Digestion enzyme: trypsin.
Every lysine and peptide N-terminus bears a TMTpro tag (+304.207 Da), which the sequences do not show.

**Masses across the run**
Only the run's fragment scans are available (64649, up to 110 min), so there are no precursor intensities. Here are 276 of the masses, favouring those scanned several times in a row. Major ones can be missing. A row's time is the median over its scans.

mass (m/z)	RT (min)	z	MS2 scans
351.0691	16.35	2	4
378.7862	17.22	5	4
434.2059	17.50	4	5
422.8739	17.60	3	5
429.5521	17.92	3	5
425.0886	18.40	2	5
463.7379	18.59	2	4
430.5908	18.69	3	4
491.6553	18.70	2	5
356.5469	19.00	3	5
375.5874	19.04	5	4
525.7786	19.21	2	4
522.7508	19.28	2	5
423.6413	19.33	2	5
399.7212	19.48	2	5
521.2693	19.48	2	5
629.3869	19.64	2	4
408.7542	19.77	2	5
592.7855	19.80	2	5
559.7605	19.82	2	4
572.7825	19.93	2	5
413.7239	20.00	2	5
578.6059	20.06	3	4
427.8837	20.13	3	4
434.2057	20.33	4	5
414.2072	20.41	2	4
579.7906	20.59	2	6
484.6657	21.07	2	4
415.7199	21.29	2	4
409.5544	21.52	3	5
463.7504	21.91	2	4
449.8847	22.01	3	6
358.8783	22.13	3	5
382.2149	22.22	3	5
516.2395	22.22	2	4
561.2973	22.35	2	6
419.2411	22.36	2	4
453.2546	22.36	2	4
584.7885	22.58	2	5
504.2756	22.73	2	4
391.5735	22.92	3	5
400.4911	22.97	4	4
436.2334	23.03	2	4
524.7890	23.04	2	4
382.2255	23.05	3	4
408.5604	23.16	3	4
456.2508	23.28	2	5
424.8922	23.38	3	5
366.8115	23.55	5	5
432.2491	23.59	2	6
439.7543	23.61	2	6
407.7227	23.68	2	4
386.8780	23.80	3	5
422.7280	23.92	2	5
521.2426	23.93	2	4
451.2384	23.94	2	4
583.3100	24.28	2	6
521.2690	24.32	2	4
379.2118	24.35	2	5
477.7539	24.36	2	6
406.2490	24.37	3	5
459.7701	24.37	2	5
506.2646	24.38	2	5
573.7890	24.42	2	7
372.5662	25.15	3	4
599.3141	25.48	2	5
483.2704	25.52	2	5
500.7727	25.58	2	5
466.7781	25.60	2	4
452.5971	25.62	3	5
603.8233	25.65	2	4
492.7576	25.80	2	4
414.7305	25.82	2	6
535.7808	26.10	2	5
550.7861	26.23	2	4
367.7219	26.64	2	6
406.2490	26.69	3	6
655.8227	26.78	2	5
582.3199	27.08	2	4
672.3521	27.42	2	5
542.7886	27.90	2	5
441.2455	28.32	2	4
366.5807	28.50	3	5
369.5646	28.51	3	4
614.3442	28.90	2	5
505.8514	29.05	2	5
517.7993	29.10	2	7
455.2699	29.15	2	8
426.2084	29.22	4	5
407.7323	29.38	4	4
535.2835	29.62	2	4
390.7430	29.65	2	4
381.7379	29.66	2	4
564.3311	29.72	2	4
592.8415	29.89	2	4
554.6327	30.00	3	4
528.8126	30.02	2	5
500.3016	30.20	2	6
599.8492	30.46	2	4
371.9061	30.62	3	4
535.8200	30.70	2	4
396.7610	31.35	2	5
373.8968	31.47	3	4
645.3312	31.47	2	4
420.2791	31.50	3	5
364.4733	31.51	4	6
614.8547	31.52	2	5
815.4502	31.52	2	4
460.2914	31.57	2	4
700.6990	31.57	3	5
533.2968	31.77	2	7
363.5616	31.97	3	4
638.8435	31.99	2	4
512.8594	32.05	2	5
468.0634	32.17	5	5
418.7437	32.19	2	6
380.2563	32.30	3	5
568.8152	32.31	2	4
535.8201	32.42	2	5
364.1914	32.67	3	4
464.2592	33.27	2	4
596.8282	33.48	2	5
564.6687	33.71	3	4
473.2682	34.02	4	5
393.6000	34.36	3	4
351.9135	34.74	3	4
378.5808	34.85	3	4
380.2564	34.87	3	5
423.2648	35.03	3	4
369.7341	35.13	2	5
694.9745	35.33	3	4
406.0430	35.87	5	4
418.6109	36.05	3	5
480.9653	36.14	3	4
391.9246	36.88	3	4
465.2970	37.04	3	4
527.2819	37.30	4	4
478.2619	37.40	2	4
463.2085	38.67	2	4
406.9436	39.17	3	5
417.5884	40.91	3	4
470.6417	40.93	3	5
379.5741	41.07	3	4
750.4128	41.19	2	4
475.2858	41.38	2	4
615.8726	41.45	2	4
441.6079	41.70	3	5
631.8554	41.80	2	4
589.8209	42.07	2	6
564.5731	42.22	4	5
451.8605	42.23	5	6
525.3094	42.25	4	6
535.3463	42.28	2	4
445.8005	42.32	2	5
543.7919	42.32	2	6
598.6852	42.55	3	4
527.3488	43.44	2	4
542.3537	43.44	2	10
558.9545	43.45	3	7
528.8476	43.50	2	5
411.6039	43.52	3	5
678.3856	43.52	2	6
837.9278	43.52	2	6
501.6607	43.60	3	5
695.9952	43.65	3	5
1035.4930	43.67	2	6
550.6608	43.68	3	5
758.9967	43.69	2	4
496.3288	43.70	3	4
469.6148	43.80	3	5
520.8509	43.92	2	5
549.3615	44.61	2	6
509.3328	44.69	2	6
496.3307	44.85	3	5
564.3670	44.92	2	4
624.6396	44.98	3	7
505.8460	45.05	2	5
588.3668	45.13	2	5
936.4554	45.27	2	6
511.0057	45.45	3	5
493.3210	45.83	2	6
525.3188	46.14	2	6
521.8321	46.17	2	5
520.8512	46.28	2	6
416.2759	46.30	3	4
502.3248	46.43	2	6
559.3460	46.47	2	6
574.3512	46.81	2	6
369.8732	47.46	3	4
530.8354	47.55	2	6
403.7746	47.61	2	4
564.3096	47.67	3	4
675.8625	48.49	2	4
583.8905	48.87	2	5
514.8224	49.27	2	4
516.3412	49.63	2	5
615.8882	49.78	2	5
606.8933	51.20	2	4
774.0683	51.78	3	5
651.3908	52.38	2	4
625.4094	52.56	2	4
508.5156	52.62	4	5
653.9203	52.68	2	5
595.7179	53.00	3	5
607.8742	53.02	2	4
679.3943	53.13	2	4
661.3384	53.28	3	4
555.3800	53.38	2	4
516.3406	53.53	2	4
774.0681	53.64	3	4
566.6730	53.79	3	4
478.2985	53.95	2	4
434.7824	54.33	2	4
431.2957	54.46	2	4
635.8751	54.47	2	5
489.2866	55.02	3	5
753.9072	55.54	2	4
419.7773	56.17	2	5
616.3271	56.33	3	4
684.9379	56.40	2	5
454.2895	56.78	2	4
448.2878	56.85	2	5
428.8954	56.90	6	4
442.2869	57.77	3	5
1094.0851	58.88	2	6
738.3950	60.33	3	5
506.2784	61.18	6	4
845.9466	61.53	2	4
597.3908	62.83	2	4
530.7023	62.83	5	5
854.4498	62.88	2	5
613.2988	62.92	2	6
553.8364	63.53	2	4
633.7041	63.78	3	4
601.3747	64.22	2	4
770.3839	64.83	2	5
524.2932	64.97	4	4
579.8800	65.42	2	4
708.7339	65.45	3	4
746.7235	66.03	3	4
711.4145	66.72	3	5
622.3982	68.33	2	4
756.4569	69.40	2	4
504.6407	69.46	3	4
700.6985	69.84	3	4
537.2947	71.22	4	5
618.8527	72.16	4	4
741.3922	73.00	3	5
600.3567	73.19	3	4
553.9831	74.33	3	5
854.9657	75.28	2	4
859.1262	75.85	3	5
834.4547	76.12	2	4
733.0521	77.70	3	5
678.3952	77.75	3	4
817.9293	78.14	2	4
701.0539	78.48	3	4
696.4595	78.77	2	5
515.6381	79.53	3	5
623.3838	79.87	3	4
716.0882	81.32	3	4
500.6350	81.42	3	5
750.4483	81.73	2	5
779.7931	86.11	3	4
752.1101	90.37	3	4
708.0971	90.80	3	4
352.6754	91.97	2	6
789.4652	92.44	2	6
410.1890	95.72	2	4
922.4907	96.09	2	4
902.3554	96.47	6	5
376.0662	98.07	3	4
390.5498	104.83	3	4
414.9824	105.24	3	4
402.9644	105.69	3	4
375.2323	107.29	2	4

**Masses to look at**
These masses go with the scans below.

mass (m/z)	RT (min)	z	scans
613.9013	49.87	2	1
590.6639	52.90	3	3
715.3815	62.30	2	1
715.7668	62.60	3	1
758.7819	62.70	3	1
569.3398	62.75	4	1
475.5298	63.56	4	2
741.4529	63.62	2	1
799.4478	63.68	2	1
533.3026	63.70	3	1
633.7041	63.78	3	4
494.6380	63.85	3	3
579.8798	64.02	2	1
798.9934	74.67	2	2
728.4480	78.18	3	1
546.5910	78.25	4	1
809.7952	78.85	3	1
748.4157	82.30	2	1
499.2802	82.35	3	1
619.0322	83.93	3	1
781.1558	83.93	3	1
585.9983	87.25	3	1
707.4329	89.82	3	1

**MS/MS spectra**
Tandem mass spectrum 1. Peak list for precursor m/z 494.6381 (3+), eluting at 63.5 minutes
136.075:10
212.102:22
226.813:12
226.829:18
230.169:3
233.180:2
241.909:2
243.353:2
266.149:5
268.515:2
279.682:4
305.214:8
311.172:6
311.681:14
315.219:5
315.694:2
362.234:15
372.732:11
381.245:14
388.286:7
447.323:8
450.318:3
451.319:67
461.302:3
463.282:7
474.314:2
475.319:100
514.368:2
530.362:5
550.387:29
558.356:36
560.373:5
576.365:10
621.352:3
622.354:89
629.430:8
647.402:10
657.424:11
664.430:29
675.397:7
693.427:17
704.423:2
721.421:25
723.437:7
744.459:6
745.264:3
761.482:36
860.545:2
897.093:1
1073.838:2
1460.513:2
First choice: GLM(+15.99)VPNVK
Match confidence: very high, 99%
Marked peaks:
136.075:10 ?
212.102:22 internal PN
226.813:12 ?
226.829:18 ?
230.169:3 ?
233.180:2 ?
241.909:2 ?
243.353:2 ?
266.149:5 ?
268.515:2 ?
279.682:4 ?
305.214:8 intact tag
311.172:6 internal VPN
311.681:14 ?
315.219:5 ?
315.694:2 ?
362.234:15 b1
372.732:11 y4-17^2
381.245:14 y4^2
388.286:7 ?
447.323:8 a2
450.318:3 ?
451.319:67 y1
461.302:3 ?
463.282:7 ?
474.314:2 ?
475.319:100 b2
514.368:2 ?
530.362:5 ?
550.387:29 y2
558.356:36 b3-64
560.373:5 ?
576.365:10 ?
621.352:3 ?
622.354:89 b3
629.430:8 ?
647.402:10 y3-17
657.424:11 b4-64
664.430:29 y3
675.397:7 ?
693.427:17 a4
704.423:2 ?
721.421:25 b4
723.437:7 ?
744.459:6 y4-17
745.264:3 ?
761.482:36 y4
860.545:2 y5
897.093:1 ?
1073.838:2 ?
1460.513:2 ?

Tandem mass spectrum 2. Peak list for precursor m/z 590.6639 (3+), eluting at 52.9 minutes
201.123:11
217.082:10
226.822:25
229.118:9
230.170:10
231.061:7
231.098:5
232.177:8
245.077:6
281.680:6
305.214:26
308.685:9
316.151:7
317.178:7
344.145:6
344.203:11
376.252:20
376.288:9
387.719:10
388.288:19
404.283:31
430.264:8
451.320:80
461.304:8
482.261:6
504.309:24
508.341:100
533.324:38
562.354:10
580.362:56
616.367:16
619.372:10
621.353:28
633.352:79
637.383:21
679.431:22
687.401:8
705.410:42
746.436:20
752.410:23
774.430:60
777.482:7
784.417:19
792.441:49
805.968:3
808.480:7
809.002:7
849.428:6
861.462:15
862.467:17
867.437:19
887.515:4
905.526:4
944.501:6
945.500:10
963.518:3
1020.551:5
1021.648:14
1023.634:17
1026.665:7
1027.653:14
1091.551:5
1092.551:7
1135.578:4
First choice: AQEIDTEVEK
Match confidence: very high, 99%
Marked peaks:
201.123:11 ?
217.082:10 ?
226.822:25 ?
229.118:9 ?
230.170:10 ?
231.061:7 ?
231.098:5 ?
232.177:8 ?
245.077:6 ?
281.680:6 y2-18^2
305.214:26 intact tag
308.685:9 ?
316.151:7 ?
317.178:7 ?
344.145:6 ?
344.203:11 ?
376.252:20 b1
376.288:9 ?
387.719:10 ?
388.288:19 ?
404.283:31 ?
430.264:8 ?
451.320:80 y1
461.304:8 ?
482.261:6 ?
504.309:24 b2
508.341:100 ?
533.324:38 ?
562.354:10 y2-18
580.362:56 y2
616.367:16 ?
619.372:10 ?
621.353:28 ?
633.352:79 b3
637.383:21 ?
679.431:22 y3
687.401:8 ?
705.410:42 ?
746.436:20 b4
752.410:23 ?
774.430:60 ?
777.482:7 ?
784.417:19 ?
792.441:49 ?
805.968:3 ?
808.480:7 y4
809.002:7 ?
849.428:6 ?
861.462:15 b5
862.467:17 ?
867.437:19 ?
887.515:4 ?
905.526:4 ?
944.501:6 b6-18
945.500:10 ?
963.518:3 ?
1020.551:5 ?
1021.648:14 ?
1023.634:17 ?
1026.665:7 ?
1027.653:14 ?
1091.551:5 b7
1092.551:7 ?
1135.578:4 ?

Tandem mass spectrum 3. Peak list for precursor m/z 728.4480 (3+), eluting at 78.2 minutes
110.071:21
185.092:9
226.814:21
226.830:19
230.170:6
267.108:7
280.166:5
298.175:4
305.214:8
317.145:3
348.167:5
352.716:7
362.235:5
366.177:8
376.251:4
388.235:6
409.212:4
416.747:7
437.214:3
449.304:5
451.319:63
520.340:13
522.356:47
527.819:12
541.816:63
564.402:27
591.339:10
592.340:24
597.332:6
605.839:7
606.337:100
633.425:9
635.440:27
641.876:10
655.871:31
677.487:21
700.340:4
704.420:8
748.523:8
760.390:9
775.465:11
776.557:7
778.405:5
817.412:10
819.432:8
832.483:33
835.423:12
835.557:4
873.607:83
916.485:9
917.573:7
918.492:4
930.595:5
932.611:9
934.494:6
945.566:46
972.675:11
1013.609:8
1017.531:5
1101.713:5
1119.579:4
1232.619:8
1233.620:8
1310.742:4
First choice: ASQLAGLHEVPVILK
Match confidence: very high, 99%
Marked peaks:
110.071:21 immonium H
185.092:9 ?
226.814:21 ?
226.830:19 ?
230.170:6 ?
267.108:7 internal HE
280.166:5 ?
298.175:4 ?
305.214:8 intact tag
317.145:3 ?
348.167:5 internal HEV-18
352.716:7 ?
362.235:5 ?
366.177:8 internal HEV
376.251:4 b1
388.235:6 ?
409.212:4 ?
416.747:7 ?
437.214:3 internal GLHE
449.304:5 ?
451.319:63 y1
520.340:13 ?
522.356:47 ?
527.819:12 ?
541.816:63 b8^2
564.402:27 y2
591.339:10 b3
592.340:24 ?
597.332:6 b9-18^2
605.839:7 ?
606.337:100 b9^2
633.425:9 ?
635.440:27 ?
641.876:10 ?
655.871:31 b10^2
677.487:21 y3
700.340:4 ?
704.420:8 b4
748.523:8 ?
760.390:9 ?
775.465:11 b5
776.557:7 y4
778.405:5 ?
817.412:10 ?
819.432:8 ?
832.483:33 b6
835.423:12 ?
835.557:4 ?
873.607:83 y5
916.485:9 ?
917.573:7 a7
918.492:4 ?
930.595:5 ?
932.611:9 ?
934.494:6 ?
945.566:46 b7
972.675:11 y6
1013.609:8 ?
1017.531:5 ?
1101.713:5 y7
1119.579:4 ?
1232.619:8 ?
1233.620:8 ?
1310.742:4 b10

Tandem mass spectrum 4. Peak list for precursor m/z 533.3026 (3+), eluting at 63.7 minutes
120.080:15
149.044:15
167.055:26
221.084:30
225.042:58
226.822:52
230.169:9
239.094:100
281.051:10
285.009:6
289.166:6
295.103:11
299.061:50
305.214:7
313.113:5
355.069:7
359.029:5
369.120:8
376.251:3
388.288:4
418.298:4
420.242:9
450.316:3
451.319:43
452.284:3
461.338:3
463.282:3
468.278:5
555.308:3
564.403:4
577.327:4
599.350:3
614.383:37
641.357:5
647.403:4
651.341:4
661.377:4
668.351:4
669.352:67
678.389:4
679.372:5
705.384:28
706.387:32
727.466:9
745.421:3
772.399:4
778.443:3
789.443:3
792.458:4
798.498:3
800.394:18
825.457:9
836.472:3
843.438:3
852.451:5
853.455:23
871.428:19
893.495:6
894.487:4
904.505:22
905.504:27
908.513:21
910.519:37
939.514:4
First choice: YSNMALYK
Match confidence: very high, 99%
Marked peaks:
120.080:15 ?
149.044:15 ?
167.055:26 ?
221.084:30 ?
225.042:58 ?
226.822:52 ?
230.169:9 ?
239.094:100 ?
281.051:10 ?
285.009:6 ?
289.166:6 ?
295.103:11 ?
299.061:50 ?
305.214:7 intact tag
313.113:5 ?
355.069:7 ?
359.029:5 ?
369.120:8 ?
376.251:3 ?
388.288:4 ?
418.298:4 ?
420.242:9 ?
450.316:3 ?
451.319:43 y1
452.284:3 ?
461.338:3 ?
463.282:3 ?
468.278:5 b1
555.308:3 b2
564.403:4 ?
577.327:4 ?
599.350:3 ?
614.383:37 y2
641.357:5 a3
647.403:4 ?
651.341:4 b3-18
661.377:4 ?
668.351:4 ?
669.352:67 b3
678.389:4 ?
679.372:5 ?
705.384:28 ?
706.387:32 ?
727.466:9 y3
745.421:3 ?
772.399:4 a4
778.443:3 ?
789.443:3 ?
792.458:4 ?
798.498:3 y4
800.394:18 b4
825.457:9 ?
836.472:3 ?
843.438:3 a5
852.451:5 ?
853.455:23 ?
871.428:19 b5
893.495:6 ?
894.487:4 ?
904.505:22 ?
905.504:27 ?
908.513:21 ?
910.519:37 ?
939.514:4 ?

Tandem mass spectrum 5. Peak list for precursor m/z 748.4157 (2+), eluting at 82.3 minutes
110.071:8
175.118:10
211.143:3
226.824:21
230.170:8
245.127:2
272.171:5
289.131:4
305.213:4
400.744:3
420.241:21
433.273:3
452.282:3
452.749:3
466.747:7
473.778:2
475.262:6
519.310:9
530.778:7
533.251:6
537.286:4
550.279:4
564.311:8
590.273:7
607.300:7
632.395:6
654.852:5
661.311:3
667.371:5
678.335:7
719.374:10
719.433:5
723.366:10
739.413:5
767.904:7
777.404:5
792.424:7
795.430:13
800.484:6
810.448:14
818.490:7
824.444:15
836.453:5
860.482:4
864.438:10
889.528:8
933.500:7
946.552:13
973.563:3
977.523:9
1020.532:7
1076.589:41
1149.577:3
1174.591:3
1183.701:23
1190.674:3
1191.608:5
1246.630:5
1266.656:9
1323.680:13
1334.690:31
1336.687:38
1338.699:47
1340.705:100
First choice: DVLSVAGPFMR
Match confidence: very high, 99%
Marked peaks:
110.071:8 ?
175.118:10 y1
211.143:3 ?
226.824:21 ?
230.170:8 ?
245.127:2 ?
272.171:5 ?
289.131:4 y2-17
305.213:4 intact tag
400.744:3 ?
420.241:21 b1
433.273:3 ?
452.282:3 ?
452.749:3 ?
466.747:7 ?
473.778:2 ?
475.262:6 ?
519.310:9 b2
530.778:7 ?
533.251:6 y4-17
537.286:4 ?
550.279:4 y4
564.311:8 ?
590.273:7 y5-17
607.300:7 y5
632.395:6 b3
654.852:5 ?
661.311:3 y6-17
667.371:5 ?
678.335:7 y6
719.374:10 ?
719.433:5 b4
723.366:10 ?
739.413:5 p-18^2
767.904:7 ?
777.404:5 y7
792.424:7 ?
795.430:13 ?
800.484:6 b5-18
810.448:14 ?
818.490:7 b5
824.444:15 ?
836.453:5 ?
860.482:4 ?
864.438:10 y8
889.528:8 b6
933.500:7 ?
946.552:13 b7
973.563:3 ?
977.523:9 y9
1020.532:7 ?
1076.589:41 y10
1149.577:3 ?
1174.591:3 ?
1183.701:23 ?
1190.674:3 b9
1191.608:5 ?
1246.630:5 ?
1266.656:9 ?
1323.680:13 ?
1334.690:31 ?
1336.687:38 ?
1338.699:47 ?
1340.705:100 ?
Probably mixed in: GAMLDVFNREPLPPESPLWQHPR [z=4] - y2 272.171, b2 433.273, y4 537.286, b3 564.311, y5 723.366, b5 792.424, y6 836.453, y7 933.500, y8 1020.532, y9 1149.577, y10 1246.630

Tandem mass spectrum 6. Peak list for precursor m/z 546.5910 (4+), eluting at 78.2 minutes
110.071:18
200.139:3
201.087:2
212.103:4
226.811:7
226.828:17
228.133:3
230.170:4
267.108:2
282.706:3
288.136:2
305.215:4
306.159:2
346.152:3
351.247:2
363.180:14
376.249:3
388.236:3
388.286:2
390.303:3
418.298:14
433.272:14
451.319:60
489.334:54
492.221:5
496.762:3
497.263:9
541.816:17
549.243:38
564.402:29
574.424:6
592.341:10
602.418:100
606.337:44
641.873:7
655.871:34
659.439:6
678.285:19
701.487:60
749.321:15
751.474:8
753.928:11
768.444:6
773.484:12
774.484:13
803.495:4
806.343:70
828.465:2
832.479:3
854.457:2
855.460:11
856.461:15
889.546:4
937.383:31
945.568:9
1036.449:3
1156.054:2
Same neutral mass as scan 3, in a different charge state and at about the same time. Shared peaks include that scan's b1, b6, b7, b8^2, b9^2, b10^2, y1 and y2.
First choice: ASQLAGLHEVPVILK
Match confidence: very high, 99%
Marked peaks:
110.071:18 immonium H
200.139:3 ?
201.087:2 ?
212.103:4 ?
226.811:7 ?
226.828:17 ?
228.133:3 ?
230.170:4 ?
267.108:2 ?
282.706:3 y2^2
288.136:2 ?
305.215:4 intact tag
306.159:2 ?
346.152:3 ?
351.247:2 ?
363.180:14 ?
376.249:3 b1
388.236:3 ?
388.286:2 ?
390.303:3 ?
418.298:14 ?
433.272:14 ?
451.319:60 y1
489.334:54 ?
492.221:5 ?
496.762:3 ?
497.263:9 ?
541.816:17 b8^2
549.243:38 ?
564.402:29 y2
574.424:6 ?
592.341:10 ?
602.418:100 ?
606.337:44 b9^2
641.873:7 ?
655.871:34 b10^2
659.439:6 ?
678.285:19 ?
701.487:60 ?
749.321:15 ?
751.474:8 ?
753.928:11 b12^2
768.444:6 ?
773.484:12 ?
774.484:13 ?
803.495:4 ?
806.343:70 ?
828.465:2 ?
832.479:3 b6
854.457:2 ?
855.460:11 ?
856.461:15 ?
889.546:4 ?
937.383:31 ?
945.568:9 b7
1036.449:3 ?
1156.054:2 ?

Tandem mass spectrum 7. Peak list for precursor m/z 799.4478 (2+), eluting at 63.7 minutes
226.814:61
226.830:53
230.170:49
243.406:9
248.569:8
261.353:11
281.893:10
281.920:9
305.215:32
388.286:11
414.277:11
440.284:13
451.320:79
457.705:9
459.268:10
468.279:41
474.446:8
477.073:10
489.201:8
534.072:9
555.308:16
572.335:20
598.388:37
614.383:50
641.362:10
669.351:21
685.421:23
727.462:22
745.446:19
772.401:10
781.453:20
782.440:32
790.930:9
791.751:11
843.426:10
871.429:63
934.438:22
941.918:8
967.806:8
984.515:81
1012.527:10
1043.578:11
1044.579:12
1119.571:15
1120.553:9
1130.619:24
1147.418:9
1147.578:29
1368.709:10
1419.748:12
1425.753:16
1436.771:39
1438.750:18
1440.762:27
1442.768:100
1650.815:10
Same neutral mass as scan 4, at another charge and at about the same time. The peaks in common include scan 4's b1, b2, b3, b5, y1, y2 and y3.
First choice: YSNMALYK
Match confidence: very high, 99%
Marked peaks:
226.814:61 ?
226.830:53 ?
230.170:49 ?
243.406:9 ?
248.569:8 ?
261.353:11 ?
281.893:10 ?
281.920:9 ?
305.215:32 intact tag
388.286:11 ?
414.277:11 ?
440.284:13 a1
451.320:79 y1
457.705:9 ?
459.268:10 ?
468.279:41 b1
474.446:8 ?
477.073:10 ?
489.201:8 ?
534.072:9 ?
555.308:16 b2
572.335:20 ?
598.388:37 ?
614.383:50 y2
641.362:10 a3
669.351:21 b3
685.421:23 ?
727.462:22 y3
745.446:19 ?
772.401:10 ?
781.453:20 ?
782.440:32 ?
790.930:9 p-17^2
791.751:11 ?
843.426:10 ?
871.429:63 b5
934.438:22 ?
941.918:8 ?
967.806:8 ?
984.515:81 b6
1012.527:10 ?
1043.578:11 y6
1044.579:12 y6 isotope
1119.571:15 ?
1120.553:9 ?
1130.619:24 y7
1147.418:9 ?
1147.578:29 b7
1368.709:10 ?
1419.748:12 ?
1425.753:16 ?
1436.771:39 ?
1438.750:18 ?
1440.762:27 ?
1442.768:100 ?
1650.815:10 ?

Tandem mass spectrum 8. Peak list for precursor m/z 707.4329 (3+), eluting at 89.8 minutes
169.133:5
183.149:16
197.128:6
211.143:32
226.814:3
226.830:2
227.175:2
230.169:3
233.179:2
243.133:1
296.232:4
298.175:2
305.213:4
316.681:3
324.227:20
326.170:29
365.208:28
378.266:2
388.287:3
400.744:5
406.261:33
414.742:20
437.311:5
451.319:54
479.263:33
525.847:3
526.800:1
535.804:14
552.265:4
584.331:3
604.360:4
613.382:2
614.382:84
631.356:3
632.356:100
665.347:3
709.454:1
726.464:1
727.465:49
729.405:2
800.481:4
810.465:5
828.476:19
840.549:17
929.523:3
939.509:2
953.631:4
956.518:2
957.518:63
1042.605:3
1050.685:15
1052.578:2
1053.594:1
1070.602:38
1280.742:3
First choice: TPEPVELPLILYK
Match confidence: very high, 99%
Marked peaks:
169.133:5 internal PV-28
183.149:16 internal LP-28
197.128:6 internal PV
211.143:32 internal LP
226.814:3 ?
226.830:2 ?
227.175:2 internal LI
230.169:3 ?
233.179:2 ?
243.133:1 internal EL
296.232:4 ?
298.175:2 ?
305.213:4 intact tag
316.681:3 ?
324.227:20 internal LPL
326.170:29 internal EPV
365.208:28 ?
378.266:2 a1
388.287:3 ?
400.744:5 ?
406.261:33 b1
414.742:20 ?
437.311:5 internal LPLI
451.319:54 y1
479.263:33 ?
525.847:3 y6^2
526.800:1 ?
535.804:14 ?
552.265:4 internal PEPVE
584.331:3 ?
604.360:4 a3
613.382:2 ?
614.382:84 y2
631.356:3 ?
632.356:100 b3
665.347:3 internal PEPVEL
709.454:1 y3-18
726.464:1 ?
727.465:49 y3
729.405:2 b4
800.481:4 y11-18^2
810.465:5 b5-18
828.476:19 b5
840.549:17 y4
929.523:3 a6
939.509:2 b6-18
953.631:4 y5
956.518:2 ?
957.518:63 b6
1042.605:3 a7
1050.685:15 y6
1052.578:2 ?
1053.594:1 ?
1070.602:38 b7
1280.742:3 b9

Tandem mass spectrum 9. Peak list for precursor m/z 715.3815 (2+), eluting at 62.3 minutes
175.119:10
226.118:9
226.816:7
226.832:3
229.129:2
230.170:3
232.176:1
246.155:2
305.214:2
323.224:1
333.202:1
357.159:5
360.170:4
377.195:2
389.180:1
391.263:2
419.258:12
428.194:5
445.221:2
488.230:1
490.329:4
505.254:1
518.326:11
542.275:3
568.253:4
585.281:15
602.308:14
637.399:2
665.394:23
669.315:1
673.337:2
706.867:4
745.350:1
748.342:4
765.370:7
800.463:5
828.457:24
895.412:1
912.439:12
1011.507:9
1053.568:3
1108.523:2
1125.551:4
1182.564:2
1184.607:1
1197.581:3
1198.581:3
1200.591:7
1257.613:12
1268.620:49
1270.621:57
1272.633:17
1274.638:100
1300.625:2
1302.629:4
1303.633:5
First choice: NVFYPQMAR
Match confidence: very high, 99%
Marked peaks:
175.119:10 y1
226.118:9 ?
226.816:7 ?
226.832:3 ?
229.129:2 y2-17
230.170:3 ?
232.176:1 ?
246.155:2 y2
305.214:2 intact tag
323.224:1 ?
333.202:1 ?
357.159:5 internal PQM
360.170:4 y3-17
377.195:2 y3
389.180:1 internal YPQ
391.263:2 a1
419.258:12 b1
428.194:5 internal PQMA
445.221:2 ?
488.230:1 y4-17
490.329:4 a2
505.254:1 y4
518.326:11 b2
542.275:3 ?
568.253:4 ?
585.281:15 y5-17
602.308:14 y5
637.399:2 a3
665.394:23 b3
669.315:1 ?
673.337:2 ?
706.867:4 p-17^2
745.350:1 ?
748.342:4 y6-17
765.370:7 y6
800.463:5 a4
828.457:24 b4
895.412:1 y7-17
912.439:12 y7
1011.507:9 y8
1053.568:3 b6
1108.523:2 ?
1125.551:4 ?
1182.564:2 ?
1184.607:1 b7
1197.581:3 ?
1198.581:3 ?
1200.591:7 ?
1257.613:12 ?
1268.620:49 ?
1270.621:57 ?
1272.633:17 ?
1274.638:100 ?
1300.625:2 ?
1302.629:4 ?
1303.633:5 ?

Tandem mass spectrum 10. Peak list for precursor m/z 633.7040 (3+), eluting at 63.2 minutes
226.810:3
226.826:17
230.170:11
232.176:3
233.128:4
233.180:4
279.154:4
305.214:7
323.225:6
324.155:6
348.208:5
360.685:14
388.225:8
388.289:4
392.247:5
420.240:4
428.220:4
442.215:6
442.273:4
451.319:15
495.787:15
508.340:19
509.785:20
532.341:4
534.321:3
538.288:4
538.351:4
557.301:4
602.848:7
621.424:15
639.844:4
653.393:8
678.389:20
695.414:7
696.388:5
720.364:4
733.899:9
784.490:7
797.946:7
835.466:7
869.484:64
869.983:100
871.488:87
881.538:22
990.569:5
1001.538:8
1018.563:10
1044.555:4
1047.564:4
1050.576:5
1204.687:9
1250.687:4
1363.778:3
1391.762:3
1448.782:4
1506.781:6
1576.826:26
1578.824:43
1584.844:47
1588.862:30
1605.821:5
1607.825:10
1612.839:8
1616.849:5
First choice: SFRPPEPYLGK
Match confidence: very high, 99%
Marked peaks:
226.810:3 ?
226.826:17 ?
230.170:11 ?
232.176:3 ?
233.128:4 ?
233.180:4 ?
279.154:4 ?
305.214:7 intact tag
323.225:6 ?
324.155:6 internal PPE
348.208:5 b3^2
360.685:14 ?
388.225:8 b4-17^2
388.289:4 ?
392.247:5 b1
420.240:4 ?
428.220:4 ?
442.215:6 ?
442.273:4 ?
451.319:15 y1
495.787:15 ?
508.340:19 y2
509.785:20 b6^2
532.341:4 ?
534.321:3 ?
538.288:4 ?
538.351:4 ?
557.301:4 ?
602.848:7 y8^2
621.424:15 y3
639.844:4 b8^2
653.393:8 ?
678.389:20 b3-17
695.414:7 b3
696.388:5 b9^2
720.364:4 ?
733.899:9 ?
784.490:7 y4
797.946:7 ?
835.466:7 ?
869.484:64 ?
869.983:100 ?
871.488:87 ?
881.538:22 y5
990.569:5 a6
1001.538:8 b6-17
1018.563:10 b6
1044.555:4 ?
1047.564:4 ?
1050.576:5 ?
1204.687:9 y8
1250.687:4 ?
1363.778:3 ?
1391.762:3 b9
1448.782:4 b10
1506.781:6 ?
1576.826:26 ?
1578.824:43 ?
1584.844:47 ?
1588.862:30 ?
1605.821:5 ?
1607.825:10 ?
1612.839:8 ?
1616.849:5 ?

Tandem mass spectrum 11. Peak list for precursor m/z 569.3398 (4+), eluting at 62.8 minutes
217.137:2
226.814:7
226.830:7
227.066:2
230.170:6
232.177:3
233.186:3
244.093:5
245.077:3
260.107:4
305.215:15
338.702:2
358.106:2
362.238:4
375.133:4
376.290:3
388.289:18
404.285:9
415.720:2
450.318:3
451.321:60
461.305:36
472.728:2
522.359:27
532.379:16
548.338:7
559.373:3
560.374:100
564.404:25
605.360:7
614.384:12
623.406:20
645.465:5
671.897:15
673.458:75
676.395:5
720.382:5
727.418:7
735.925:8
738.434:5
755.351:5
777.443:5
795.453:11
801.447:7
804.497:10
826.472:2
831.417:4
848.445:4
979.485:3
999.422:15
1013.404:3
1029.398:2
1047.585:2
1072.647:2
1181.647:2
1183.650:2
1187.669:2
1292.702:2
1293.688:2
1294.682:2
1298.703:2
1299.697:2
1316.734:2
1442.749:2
First choice: VGVIMQDKGDTAK
Match confidence: very high, 99%
Marked peaks:
217.137:2 ?
226.814:7 ?
226.830:7 ?
227.066:2 ?
230.170:6 ?
232.177:3 ?
233.186:3 ?
244.093:5 internal QD
245.077:3 ?
260.107:4 internal MQ
305.215:15 intact tag
338.702:2 ?
358.106:2 ?
362.238:4 ?
375.133:4 internal MQD
376.290:3 a1
388.289:18 ?
404.285:9 b1
415.720:2 ?
450.318:3 ?
451.321:60 y1
461.305:36 b2
472.728:2 ?
522.359:27 y2
532.379:16 a3
548.338:7 internal DK
559.373:3 ?
560.374:100 b3
564.404:25 ?
605.360:7 internal DKG
614.384:12 y6^2
623.406:20 y3
645.465:5 a4
671.897:15 y7^2
673.458:75 b4
676.395:5 internal QDK
720.382:5 internal DKGD
727.418:7 y8-17^2
735.925:8 y8^2
738.434:5 y4
755.351:5 ?
777.443:5 y5-18
795.453:11 y5
801.447:7 y9^2
804.497:10 b5
826.472:2 b10^2
831.417:4 ?
848.445:4 ?
979.485:3 ?
999.422:15 ?
1013.404:3 ?
1029.398:2 ?
1047.585:2 b7
1072.647:2 ?
1181.647:2 ?
1183.650:2 ?
1187.669:2 ?
1292.702:2 ?
1293.688:2 ?
1294.682:2 ?
1298.703:2 ?
1299.697:2 ?
1316.734:2 ?
1442.749:2 ?

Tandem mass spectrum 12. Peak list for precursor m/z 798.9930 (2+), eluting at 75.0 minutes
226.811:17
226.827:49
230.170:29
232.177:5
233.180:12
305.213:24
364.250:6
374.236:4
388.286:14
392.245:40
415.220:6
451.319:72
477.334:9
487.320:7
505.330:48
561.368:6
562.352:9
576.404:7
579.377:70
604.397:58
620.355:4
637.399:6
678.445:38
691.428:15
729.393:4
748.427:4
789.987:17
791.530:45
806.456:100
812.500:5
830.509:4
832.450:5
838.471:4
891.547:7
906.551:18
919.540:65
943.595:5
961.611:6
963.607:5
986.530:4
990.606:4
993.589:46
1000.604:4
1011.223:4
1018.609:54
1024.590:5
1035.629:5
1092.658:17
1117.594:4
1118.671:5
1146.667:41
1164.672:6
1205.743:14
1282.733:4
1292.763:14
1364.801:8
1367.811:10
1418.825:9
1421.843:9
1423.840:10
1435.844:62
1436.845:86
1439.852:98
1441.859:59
First choice: SLVSDLVQK
Match confidence: very high, 99%
Marked peaks:
226.811:17 ?
226.827:49 ?
230.170:29 ?
232.177:5 ?
233.180:12 ?
305.213:24 intact tag
364.250:6 a1
374.236:4 ?
388.286:14 ?
392.245:40 b1
415.220:6 internal LVSD
451.319:72 y1
477.334:9 a2
487.320:7 b2-18
505.330:48 b2
561.368:6 y2-18
562.352:9 y2-17
576.404:7 a3
579.377:70 y2
604.397:58 b3
620.355:4 ?
637.399:6 ?
678.445:38 y3
691.428:15 b4
729.393:4 ?
748.427:4 ?
789.987:17 p-18^2
791.530:45 y4
806.456:100 b5
812.500:5 ?
830.509:4 ?
832.450:5 ?
838.471:4 ?
891.547:7 a6
906.551:18 y5
919.540:65 b6
943.595:5 ?
961.611:6 ?
963.607:5 ?
986.530:4 ?
990.606:4 ?
993.589:46 y6
1000.604:4 b7-18
1011.223:4 ?
1018.609:54 b7
1024.590:5 ?
1035.629:5 ?
1092.658:17 y7
1117.594:4 ?
1118.671:5 a8
1146.667:41 b8
1164.672:6 ?
1205.743:14 y8
1282.733:4 ?
1292.763:14 ?
1364.801:8 ?
1367.811:10 ?
1418.825:9 ?
1421.843:9 ?
1423.840:10 ?
1435.844:62 ?
1436.845:86 ?
1439.852:98 ?
1441.859:59 ?

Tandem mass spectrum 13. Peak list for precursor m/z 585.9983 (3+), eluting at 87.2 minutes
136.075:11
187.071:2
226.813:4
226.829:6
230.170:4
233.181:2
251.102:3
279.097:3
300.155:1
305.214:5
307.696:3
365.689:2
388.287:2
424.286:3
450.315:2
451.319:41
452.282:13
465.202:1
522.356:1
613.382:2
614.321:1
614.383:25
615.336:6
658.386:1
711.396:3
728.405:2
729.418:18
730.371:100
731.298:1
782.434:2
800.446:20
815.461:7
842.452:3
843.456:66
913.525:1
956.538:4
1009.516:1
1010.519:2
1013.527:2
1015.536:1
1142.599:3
First choice: FYDLIADYK
Match confidence: very high, 99%
Marked peaks:
136.075:11 immonium Y
187.071:2 internal AD
226.813:4 ?
226.829:6 ?
230.170:4 ?
233.181:2 ?
251.102:3 internal YD-28
279.097:3 internal YD
300.155:1 internal IAD
305.214:5 intact tag
307.696:3 y2^2
365.689:2 ?
388.287:2 ?
424.286:3 a1
450.315:2 ?
451.319:41 y1
452.282:13 b1
465.202:1 ?
522.356:1 ?
613.382:2 ?
614.321:1 ?
614.383:25 y2
615.336:6 ?
658.386:1 ?
711.396:3 y3-18
728.405:2 ?
729.418:18 ?
730.371:100 b3
731.298:1 ?
782.434:2 y4-18
800.446:20 y4
815.461:7 a4
842.452:3 ?
843.456:66 b4
913.525:1 y5
956.538:4 b5
1009.516:1 ?
1010.519:2 ?
1013.527:2 ?
1015.536:1 ?
1142.599:3 b7

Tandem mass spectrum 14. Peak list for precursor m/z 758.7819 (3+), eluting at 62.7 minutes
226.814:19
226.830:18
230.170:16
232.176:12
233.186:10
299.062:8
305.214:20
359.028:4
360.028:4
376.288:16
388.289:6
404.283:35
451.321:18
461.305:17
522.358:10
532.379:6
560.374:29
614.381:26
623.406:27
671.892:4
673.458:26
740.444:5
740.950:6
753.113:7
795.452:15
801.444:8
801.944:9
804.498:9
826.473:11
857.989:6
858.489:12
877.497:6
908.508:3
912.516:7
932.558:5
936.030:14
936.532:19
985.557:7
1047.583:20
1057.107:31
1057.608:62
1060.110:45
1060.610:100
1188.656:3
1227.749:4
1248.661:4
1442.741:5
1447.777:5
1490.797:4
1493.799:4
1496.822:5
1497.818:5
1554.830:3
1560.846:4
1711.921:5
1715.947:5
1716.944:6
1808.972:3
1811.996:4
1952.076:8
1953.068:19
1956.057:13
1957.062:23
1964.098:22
Same neutral mass as scan 11, at another charge and at about the same time. Recurring here: that scan's b10^2, y1, y2, y3, y5, y6^2, y7^2 and y9^2.
First choice: VGVIMQDKGDTAK
Match confidence: very high, 99%
Marked peaks:
226.814:19 ?
226.830:18 ?
230.170:16 ?
232.176:12 ?
233.186:10 ?
299.062:8 ?
305.214:20 intact tag
359.028:4 ?
360.028:4 ?
376.288:16 a1
388.289:6 ?
404.283:35 b1
451.321:18 y1
461.305:17 b2
522.358:10 y2
532.379:6 a3
560.374:29 b3
614.381:26 y6^2
623.406:27 y3
671.892:4 y7^2
673.458:26 b4
740.444:5 b8^2
740.950:6 b8^2 isotope
753.113:7 p-17^3
795.452:15 y5
801.444:8 y9^2
801.944:9 y9^2 isotope
804.498:9 b5
826.473:11 b10^2
857.989:6 y10^2
858.489:12 y10^2 isotope
877.497:6 ?
908.508:3 ?
912.516:7 b12^2
932.558:5 b6
936.030:14 y12^2
936.532:19 y12^2 isotope
985.557:7 ?
1047.583:20 b7
1057.107:31 ?
1057.608:62 ?
1060.110:45 ?
1060.610:100 ?
1188.656:3 ?
1227.749:4 y6
1248.661:4 ?
1442.741:5 ?
1447.777:5 ?
1490.797:4 ?
1493.799:4 ?
1496.822:5 ?
1497.818:5 ?
1554.830:3 ?
1560.846:4 ?
1711.921:5 ?
1715.947:5 ?
1716.944:6 ?
1808.972:3 ?
1811.996:4 ?
1952.076:8 ?
1953.068:19 ?
1956.057:13 ?
1957.062:23 ?
1964.098:22 ?

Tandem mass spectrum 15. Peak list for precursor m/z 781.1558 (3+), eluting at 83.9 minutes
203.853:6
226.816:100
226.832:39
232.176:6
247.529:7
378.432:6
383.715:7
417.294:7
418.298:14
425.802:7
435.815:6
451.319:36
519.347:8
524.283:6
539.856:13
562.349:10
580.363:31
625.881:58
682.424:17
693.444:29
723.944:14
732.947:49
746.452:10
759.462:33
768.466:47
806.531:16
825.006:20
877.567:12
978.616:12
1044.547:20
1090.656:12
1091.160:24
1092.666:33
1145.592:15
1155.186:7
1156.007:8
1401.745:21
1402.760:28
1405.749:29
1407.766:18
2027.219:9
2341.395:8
First choice: KLVEGDLTALIEK
Match confidence: very high, 99%
Marked peaks:
203.853:6 ?
226.816:100 ?
226.832:39 ?
232.176:6 ?
247.529:7 ?
378.432:6 ?
383.715:7 ?
417.294:7 b2-17^2
418.298:14 ?
425.802:7 b2^2
435.815:6 ?
451.319:36 y1
519.347:8 ?
524.283:6 ?
539.856:13 b4^2
562.349:10 y2-18
580.363:31 y2
625.881:58 b6^2
682.424:17 b7^2
693.444:29 y3
723.944:14 b8-18^2
732.947:49 b8^2
746.452:10 ?
759.462:33 b9-18^2
768.466:47 b9^2
806.531:16 y4
825.006:20 b10^2
877.567:12 y5
978.616:12 y6
1044.547:20 ?
1090.656:12 ?
1091.160:24 ?
1092.666:33 ?
1145.592:15 ?
1155.186:7 ?
1156.007:8 ?
1401.745:21 ?
1402.760:28 ?
1405.749:29 ?
1407.766:18 ?
2027.219:9 ?
2341.395:8 ?

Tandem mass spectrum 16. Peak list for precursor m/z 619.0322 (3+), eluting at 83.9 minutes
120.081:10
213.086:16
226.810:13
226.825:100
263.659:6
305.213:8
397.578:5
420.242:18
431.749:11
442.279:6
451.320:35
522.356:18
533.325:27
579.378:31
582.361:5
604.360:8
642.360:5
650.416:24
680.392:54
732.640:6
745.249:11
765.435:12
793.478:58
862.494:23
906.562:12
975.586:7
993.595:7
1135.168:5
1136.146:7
First choice: DIFLLSPDAGAK
Match confidence: very high, 99%
Marked peaks:
120.081:10 immonium F
213.086:16 internal PD
226.810:13 ?
226.825:100 ?
263.659:6 ?
305.213:8 intact tag
397.578:5 ?
420.242:18 b1
431.749:11 y6^2
442.279:6 ?
451.320:35 y1
522.356:18 y2
533.325:27 b2
579.378:31 y3
582.361:5 ?
604.360:8 ?
642.360:5 ?
650.416:24 y4
680.392:54 b3
732.640:6 ?
745.249:11 ?
765.435:12 y5
793.478:58 b4
862.494:23 y6
906.562:12 b5
975.586:7 b6-18
993.595:7 b6
1135.168:5 ?
1136.146:7 ?

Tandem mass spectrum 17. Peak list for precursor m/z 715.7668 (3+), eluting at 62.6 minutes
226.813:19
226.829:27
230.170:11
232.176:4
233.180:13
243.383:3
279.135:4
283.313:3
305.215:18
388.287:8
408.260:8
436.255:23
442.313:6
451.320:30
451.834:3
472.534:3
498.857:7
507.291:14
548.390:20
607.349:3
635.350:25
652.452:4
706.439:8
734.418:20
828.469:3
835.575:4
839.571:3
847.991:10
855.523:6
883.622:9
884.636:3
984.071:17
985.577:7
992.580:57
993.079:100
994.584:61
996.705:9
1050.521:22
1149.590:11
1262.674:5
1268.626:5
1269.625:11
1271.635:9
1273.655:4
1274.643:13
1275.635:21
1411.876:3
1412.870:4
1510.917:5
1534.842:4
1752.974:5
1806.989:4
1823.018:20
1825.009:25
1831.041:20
First choice: MAQVSNDVLKK
Match confidence: very high, 99%
Marked peaks:
226.813:19 ?
226.829:27 ?
230.170:11 ?
232.176:4 ?
233.180:13 ?
243.383:3 ?
279.135:4 ?
283.313:3 ?
305.215:18 intact tag
388.287:8 ?
408.260:8 a1
436.255:23 b1
442.313:6 y2^2
451.320:30 y1
451.834:3 ?
472.534:3 ?
498.857:7 y3^2
507.291:14 b2
548.390:20 y4^2
607.349:3 a3
635.350:25 b3
652.452:4 ?
706.439:8 y7^2
734.418:20 b4
828.469:3 ?
835.575:4 ?
839.571:3 ?
847.991:10 b10^2
855.523:6 y10^2
883.622:9 y2
884.636:3 ?
984.071:17 ?
985.577:7 ?
992.580:57 ?
993.079:100 ?
994.584:61 ?
996.705:9 y3
1050.521:22 b7
1149.590:11 b8
1262.674:5 b9
1268.626:5 ?
1269.625:11 ?
1271.635:9 ?
1273.655:4 ?
1274.643:13 ?
1275.635:21 ?
1411.876:3 y7
1412.870:4 y7 isotope
1510.917:5 ?
1534.842:4 ?
1752.974:5 ?
1806.989:4 ?
1823.018:20 ?
1825.009:25 ?
1831.041:20 ?

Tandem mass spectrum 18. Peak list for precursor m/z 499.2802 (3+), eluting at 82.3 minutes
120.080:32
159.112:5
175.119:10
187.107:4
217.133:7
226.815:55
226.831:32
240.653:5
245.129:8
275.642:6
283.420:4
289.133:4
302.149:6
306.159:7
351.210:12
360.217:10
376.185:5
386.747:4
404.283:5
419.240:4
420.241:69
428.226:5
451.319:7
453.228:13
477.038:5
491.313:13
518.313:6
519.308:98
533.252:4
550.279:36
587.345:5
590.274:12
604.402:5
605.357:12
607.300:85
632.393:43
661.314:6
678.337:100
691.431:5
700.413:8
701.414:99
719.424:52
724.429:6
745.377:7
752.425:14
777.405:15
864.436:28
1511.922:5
Same neutral mass as scan 5, in a different charge state and at about the same time. Shared peaks include scan 5's b3, b4, y1, y4, y5, y6, y7 and y8.
First choice: DVLSVAGPFMR
Match confidence: very high, 99%
Marked peaks:
120.080:32 immonium F
159.112:5 internal SV-28
175.119:10 y1
187.107:4 internal SV
217.133:7 internal PF-28
226.815:55 ?
226.831:32 ?
240.653:5 ?
245.129:8 internal PF
275.642:6 y4^2
283.420:4 ?
289.133:4 y2-17
302.149:6 internal GPF
306.159:7 y2
351.210:12 ?
360.217:10 ?
376.185:5 ?
386.747:4 ?
404.283:5 ?
419.240:4 ?
420.241:69 b1
428.226:5 ?
451.319:7 ?
453.228:13 y3
477.038:5 ?
491.313:13 a2
518.313:6 ?
519.308:98 b2
533.252:4 y4-17
550.279:36 y4
587.345:5 ?
590.274:12 y5-17
604.402:5 a3
605.357:12 ?
607.300:85 y5
632.393:43 b3
661.314:6 y6-17
678.337:100 y6
691.431:5 a4
700.413:8 ?
701.414:99 b4-18
719.424:52 b4
724.429:6 ?
745.377:7 ?
752.425:14 ?
777.405:15 y7
864.436:28 y8
1511.922:5 ?

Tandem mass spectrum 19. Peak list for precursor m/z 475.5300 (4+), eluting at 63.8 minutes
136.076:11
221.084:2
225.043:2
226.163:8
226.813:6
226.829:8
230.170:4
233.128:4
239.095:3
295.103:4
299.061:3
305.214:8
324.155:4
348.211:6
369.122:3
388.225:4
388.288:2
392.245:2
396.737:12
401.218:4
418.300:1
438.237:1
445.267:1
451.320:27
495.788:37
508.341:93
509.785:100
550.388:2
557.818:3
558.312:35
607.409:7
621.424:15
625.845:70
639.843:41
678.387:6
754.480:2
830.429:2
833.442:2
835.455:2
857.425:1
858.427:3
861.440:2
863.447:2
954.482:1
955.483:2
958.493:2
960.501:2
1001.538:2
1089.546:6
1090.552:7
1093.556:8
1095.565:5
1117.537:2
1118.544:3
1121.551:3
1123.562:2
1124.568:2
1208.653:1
Same neutral mass as scan 10, in a different charge state. The peaks in common include scan 10's b1, b3^2, b6^2, b8^2, y1, y2 and y3.
First choice: SFRPPEPYLGK
Match confidence: very high, 99%
Marked peaks:
136.076:11 immonium Y
221.084:2 ?
225.043:2 ?
226.163:8 y1^2
226.813:6 ?
226.829:8 ?
230.170:4 ?
233.128:4 ?
239.095:3 ?
295.103:4 ?
299.061:3 ?
305.214:8 intact tag
324.155:4 internal PPE
348.211:6 b3^2
369.122:3 ?
388.225:4 b4-17^2
388.288:2 ?
392.245:2 b1
396.737:12 b4^2
401.218:4 ?
418.300:1 ?
438.237:1 ?
445.267:1 b5^2
451.320:27 y1
495.788:37 ?
508.341:93 y2
509.785:100 b6^2
550.388:2 ?
557.818:3 ?
558.312:35 b7^2
607.409:7 ?
621.424:15 y3
625.845:70 ?
639.843:41 b8^2
678.387:6 b3-17
754.480:2 ?
830.429:2 ?
833.442:2 ?
835.455:2 ?
857.425:1 ?
858.427:3 ?
861.440:2 ?
863.447:2 ?
954.482:1 ?
955.483:2 ?
958.493:2 ?
960.501:2 ?
1001.538:2 b6-17
1089.546:6 ?
1090.552:7 ?
1093.556:8 ?
1095.565:5 ?
1117.537:2 ?
1118.544:3 ?
1121.551:3 ?
1123.562:2 ?
1124.568:2 ?
1208.653:1 ?

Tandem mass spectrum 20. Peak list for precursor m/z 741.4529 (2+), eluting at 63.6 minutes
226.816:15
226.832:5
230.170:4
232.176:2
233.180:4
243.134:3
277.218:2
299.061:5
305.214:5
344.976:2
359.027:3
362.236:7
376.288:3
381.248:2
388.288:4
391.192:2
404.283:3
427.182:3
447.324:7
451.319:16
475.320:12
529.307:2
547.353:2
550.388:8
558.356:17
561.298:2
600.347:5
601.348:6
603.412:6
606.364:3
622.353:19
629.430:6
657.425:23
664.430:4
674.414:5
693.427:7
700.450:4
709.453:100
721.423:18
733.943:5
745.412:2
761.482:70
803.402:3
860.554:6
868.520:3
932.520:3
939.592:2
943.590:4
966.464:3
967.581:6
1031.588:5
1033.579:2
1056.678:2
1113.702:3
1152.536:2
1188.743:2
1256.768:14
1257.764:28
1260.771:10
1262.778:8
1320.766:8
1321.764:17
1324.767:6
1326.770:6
Same neutral mass as scan 1, at another charge and at about the same time. Recurring here: scan 1's b3, b4, y1, y2, y3, y4, y4^2 and y5.
First choice: GLM(+15.99)VPNVK
Match confidence: very high, 99%
Marked peaks:
226.816:15 ?
226.832:5 ?
230.170:4 ?
232.176:2 ?
233.180:4 ?
243.134:3 ?
277.218:2 ?
299.061:5 ?
305.214:5 intact tag
344.976:2 ?
359.027:3 ?
362.236:7 b1
376.288:3 ?
381.248:2 y4^2
388.288:4 ?
391.192:2 ?
404.283:3 ?
427.182:3 ?
447.324:7 a2
451.319:16 y1
475.320:12 b2
529.307:2 ?
547.353:2 ?
550.388:8 y2
558.356:17 b3-64
561.298:2 ?
600.347:5 ?
601.348:6 ?
603.412:6 ?
606.364:3 ?
622.353:19 b3
629.430:6 ?
657.425:23 b4-64
664.430:4 y3
674.414:5 ?
693.427:7 a4
700.450:4 ?
709.453:100 p-64^2
721.423:18 b4
733.943:5 ?
745.412:2 ?
761.482:70 y4
803.402:3 ?
860.554:6 y5
868.520:3 b6-64
932.520:3 b6
939.592:2 ?
943.590:4 y6-64
966.464:3 ?
967.581:6 ?
1031.588:5 b7
1033.579:2 ?
1056.678:2 y7-64
1113.702:3 ?
1152.536:2 ?
1188.743:2 ?
1256.768:14 ?
1257.764:28 ?
1260.771:10 ?
1262.778:8 ?
1320.766:8 ?
1321.764:17 ?
1324.767:6 ?
1326.770:6 ?

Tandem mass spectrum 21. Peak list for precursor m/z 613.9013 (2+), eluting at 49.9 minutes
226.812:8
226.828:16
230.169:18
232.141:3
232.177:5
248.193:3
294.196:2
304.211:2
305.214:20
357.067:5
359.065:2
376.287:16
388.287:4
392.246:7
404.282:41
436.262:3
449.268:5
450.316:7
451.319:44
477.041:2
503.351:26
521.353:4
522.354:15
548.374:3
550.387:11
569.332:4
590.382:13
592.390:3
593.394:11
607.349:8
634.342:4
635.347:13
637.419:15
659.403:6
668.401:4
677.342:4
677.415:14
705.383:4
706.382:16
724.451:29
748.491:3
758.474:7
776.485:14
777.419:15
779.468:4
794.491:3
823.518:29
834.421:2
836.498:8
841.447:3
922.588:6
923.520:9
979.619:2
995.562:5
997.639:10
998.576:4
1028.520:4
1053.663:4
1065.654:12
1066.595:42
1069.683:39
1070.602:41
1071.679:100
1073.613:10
First choice: unidentified

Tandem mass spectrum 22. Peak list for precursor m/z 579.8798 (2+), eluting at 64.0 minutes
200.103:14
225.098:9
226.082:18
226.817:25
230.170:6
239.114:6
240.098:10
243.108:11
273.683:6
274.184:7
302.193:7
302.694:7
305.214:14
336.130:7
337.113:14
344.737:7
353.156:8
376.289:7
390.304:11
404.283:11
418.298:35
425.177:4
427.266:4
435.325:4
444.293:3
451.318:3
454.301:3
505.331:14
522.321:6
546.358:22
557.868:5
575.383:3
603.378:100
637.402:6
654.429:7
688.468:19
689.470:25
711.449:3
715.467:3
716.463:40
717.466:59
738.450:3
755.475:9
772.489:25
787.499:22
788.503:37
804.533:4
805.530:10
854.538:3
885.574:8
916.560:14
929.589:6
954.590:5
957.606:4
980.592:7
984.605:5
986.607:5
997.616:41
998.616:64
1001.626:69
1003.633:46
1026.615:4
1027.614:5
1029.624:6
First choice: VTPIGIVR
Match confidence: high, 90%
Marked peaks:
200.103:14 ?
225.098:9 ?
226.082:18 ?
226.817:25 ?
230.170:6 ?
239.114:6 ?
240.098:10 ?
243.108:11 ?
273.683:6 ?
274.184:7 y2
302.193:7 ?
302.694:7 ?
305.214:14 intact tag
336.130:7 ?
337.113:14 ?
344.737:7 ?
353.156:8 ?
376.289:7 a1
390.304:11 ?
404.283:11 b1
418.298:35 ?
425.177:4 ?
427.266:4 y4-17
435.325:4 ?
444.293:3 y4
451.318:3 ?
454.301:3 ?
505.331:14 b2
522.321:6 ?
546.358:22 ?
557.868:5 ?
575.383:3 ?
603.378:100 ?
637.402:6 y6-17
654.429:7 y6
688.468:19 ?
689.470:25 ?
711.449:3 ?
715.467:3 b4
716.463:40 ?
717.466:59 ?
738.450:3 y7-17
755.475:9 y7
772.489:25 b5
787.499:22 ?
788.503:37 ?
804.533:4 ?
805.530:10 ?
854.538:3 ?
885.574:8 b6
916.560:14 ?
929.589:6 ?
954.590:5 ?
957.606:4 ?
980.592:7 ?
984.605:5 ?
986.607:5 ?
997.616:41 ?
998.616:64 ?
1001.626:69 ?
1003.633:46 ?
1026.615:4 ?
1027.614:5 ?
1029.624:6 ?

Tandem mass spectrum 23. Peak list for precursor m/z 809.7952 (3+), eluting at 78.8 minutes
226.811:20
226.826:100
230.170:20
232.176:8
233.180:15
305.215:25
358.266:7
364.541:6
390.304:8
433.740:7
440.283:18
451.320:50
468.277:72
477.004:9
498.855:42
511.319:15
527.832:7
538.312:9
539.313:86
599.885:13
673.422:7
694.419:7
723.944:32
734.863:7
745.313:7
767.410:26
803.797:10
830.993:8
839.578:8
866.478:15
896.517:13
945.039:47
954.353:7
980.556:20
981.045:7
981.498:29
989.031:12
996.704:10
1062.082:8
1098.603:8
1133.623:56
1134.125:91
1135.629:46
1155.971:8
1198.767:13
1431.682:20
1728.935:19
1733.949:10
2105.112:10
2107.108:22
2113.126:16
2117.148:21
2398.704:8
First choice: YAPMVDTFSDLKK
Match confidence: very high, 99%
Marked peaks:
226.811:20 ?
226.826:100 ?
230.170:20 ?
232.176:8 ?
233.180:15 ?
305.215:25 intact tag
358.266:7 ?
364.541:6 ?
390.304:8 ?
433.740:7 ?
440.283:18 a1
451.320:50 y1
468.277:72 b1
477.004:9 ?
498.855:42 y3^2
511.319:15 a2
527.832:7 ?
538.312:9 ?
539.313:86 b2
599.885:13 y5^2
673.422:7 y6^2
694.419:7 ?
723.944:32 y7^2
734.863:7 ?
745.313:7 ?
767.410:26 b4
803.797:10 p-18^3
830.993:8 y9^2
839.578:8 ?
866.478:15 b5
896.517:13 y10^2
945.039:47 y11^2
954.353:7 ?
980.556:20 y12^2
981.045:7 ?
981.498:29 b6
989.031:12 b12^2
996.704:10 y3
1062.082:8 ?
1098.603:8 ?
1133.623:56 ?
1134.125:91 ?
1135.629:46 ?
1155.971:8 ?
1198.767:13 y5
1431.682:20 b10
1728.935:19 ?
1733.949:10 ?
2105.112:10 ?
2107.108:22 ?
2113.126:16 ?
2117.148:21 ?
2398.704:8 ?

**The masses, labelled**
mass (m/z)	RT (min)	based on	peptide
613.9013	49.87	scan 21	unknown
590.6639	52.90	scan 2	AQEIDTEVEK
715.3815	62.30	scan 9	NVFYPQMAR
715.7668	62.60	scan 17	MAQVSNDVLKK
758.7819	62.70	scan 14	VGVIMQDKGDTAK
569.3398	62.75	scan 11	VGVIMQDKGDTAK
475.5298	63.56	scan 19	SFRPPEPYLGK
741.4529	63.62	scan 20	GLM(+15.99)VPNVK
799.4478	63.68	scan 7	YSNMALYK
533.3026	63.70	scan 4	YSNMALYK
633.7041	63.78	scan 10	SFRPPEPYLGK
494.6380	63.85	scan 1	GLM(+15.99)VPNVK
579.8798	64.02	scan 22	VTPIGIVR
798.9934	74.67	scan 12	SLVSDLVQK
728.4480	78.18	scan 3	ASQLAGLHEVPVILK
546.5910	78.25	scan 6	ASQLAGLHEVPVILK
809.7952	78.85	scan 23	YAPMVDTFSDLKK
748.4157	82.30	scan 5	DVLSVAGPFMR
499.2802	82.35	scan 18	DVLSVAGPFMR
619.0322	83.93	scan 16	DIFLLSPDAGAK
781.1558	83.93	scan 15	KLVEGDLTALIEK
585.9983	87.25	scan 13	FYDLIADYK
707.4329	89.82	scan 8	TPEPVELPLILYK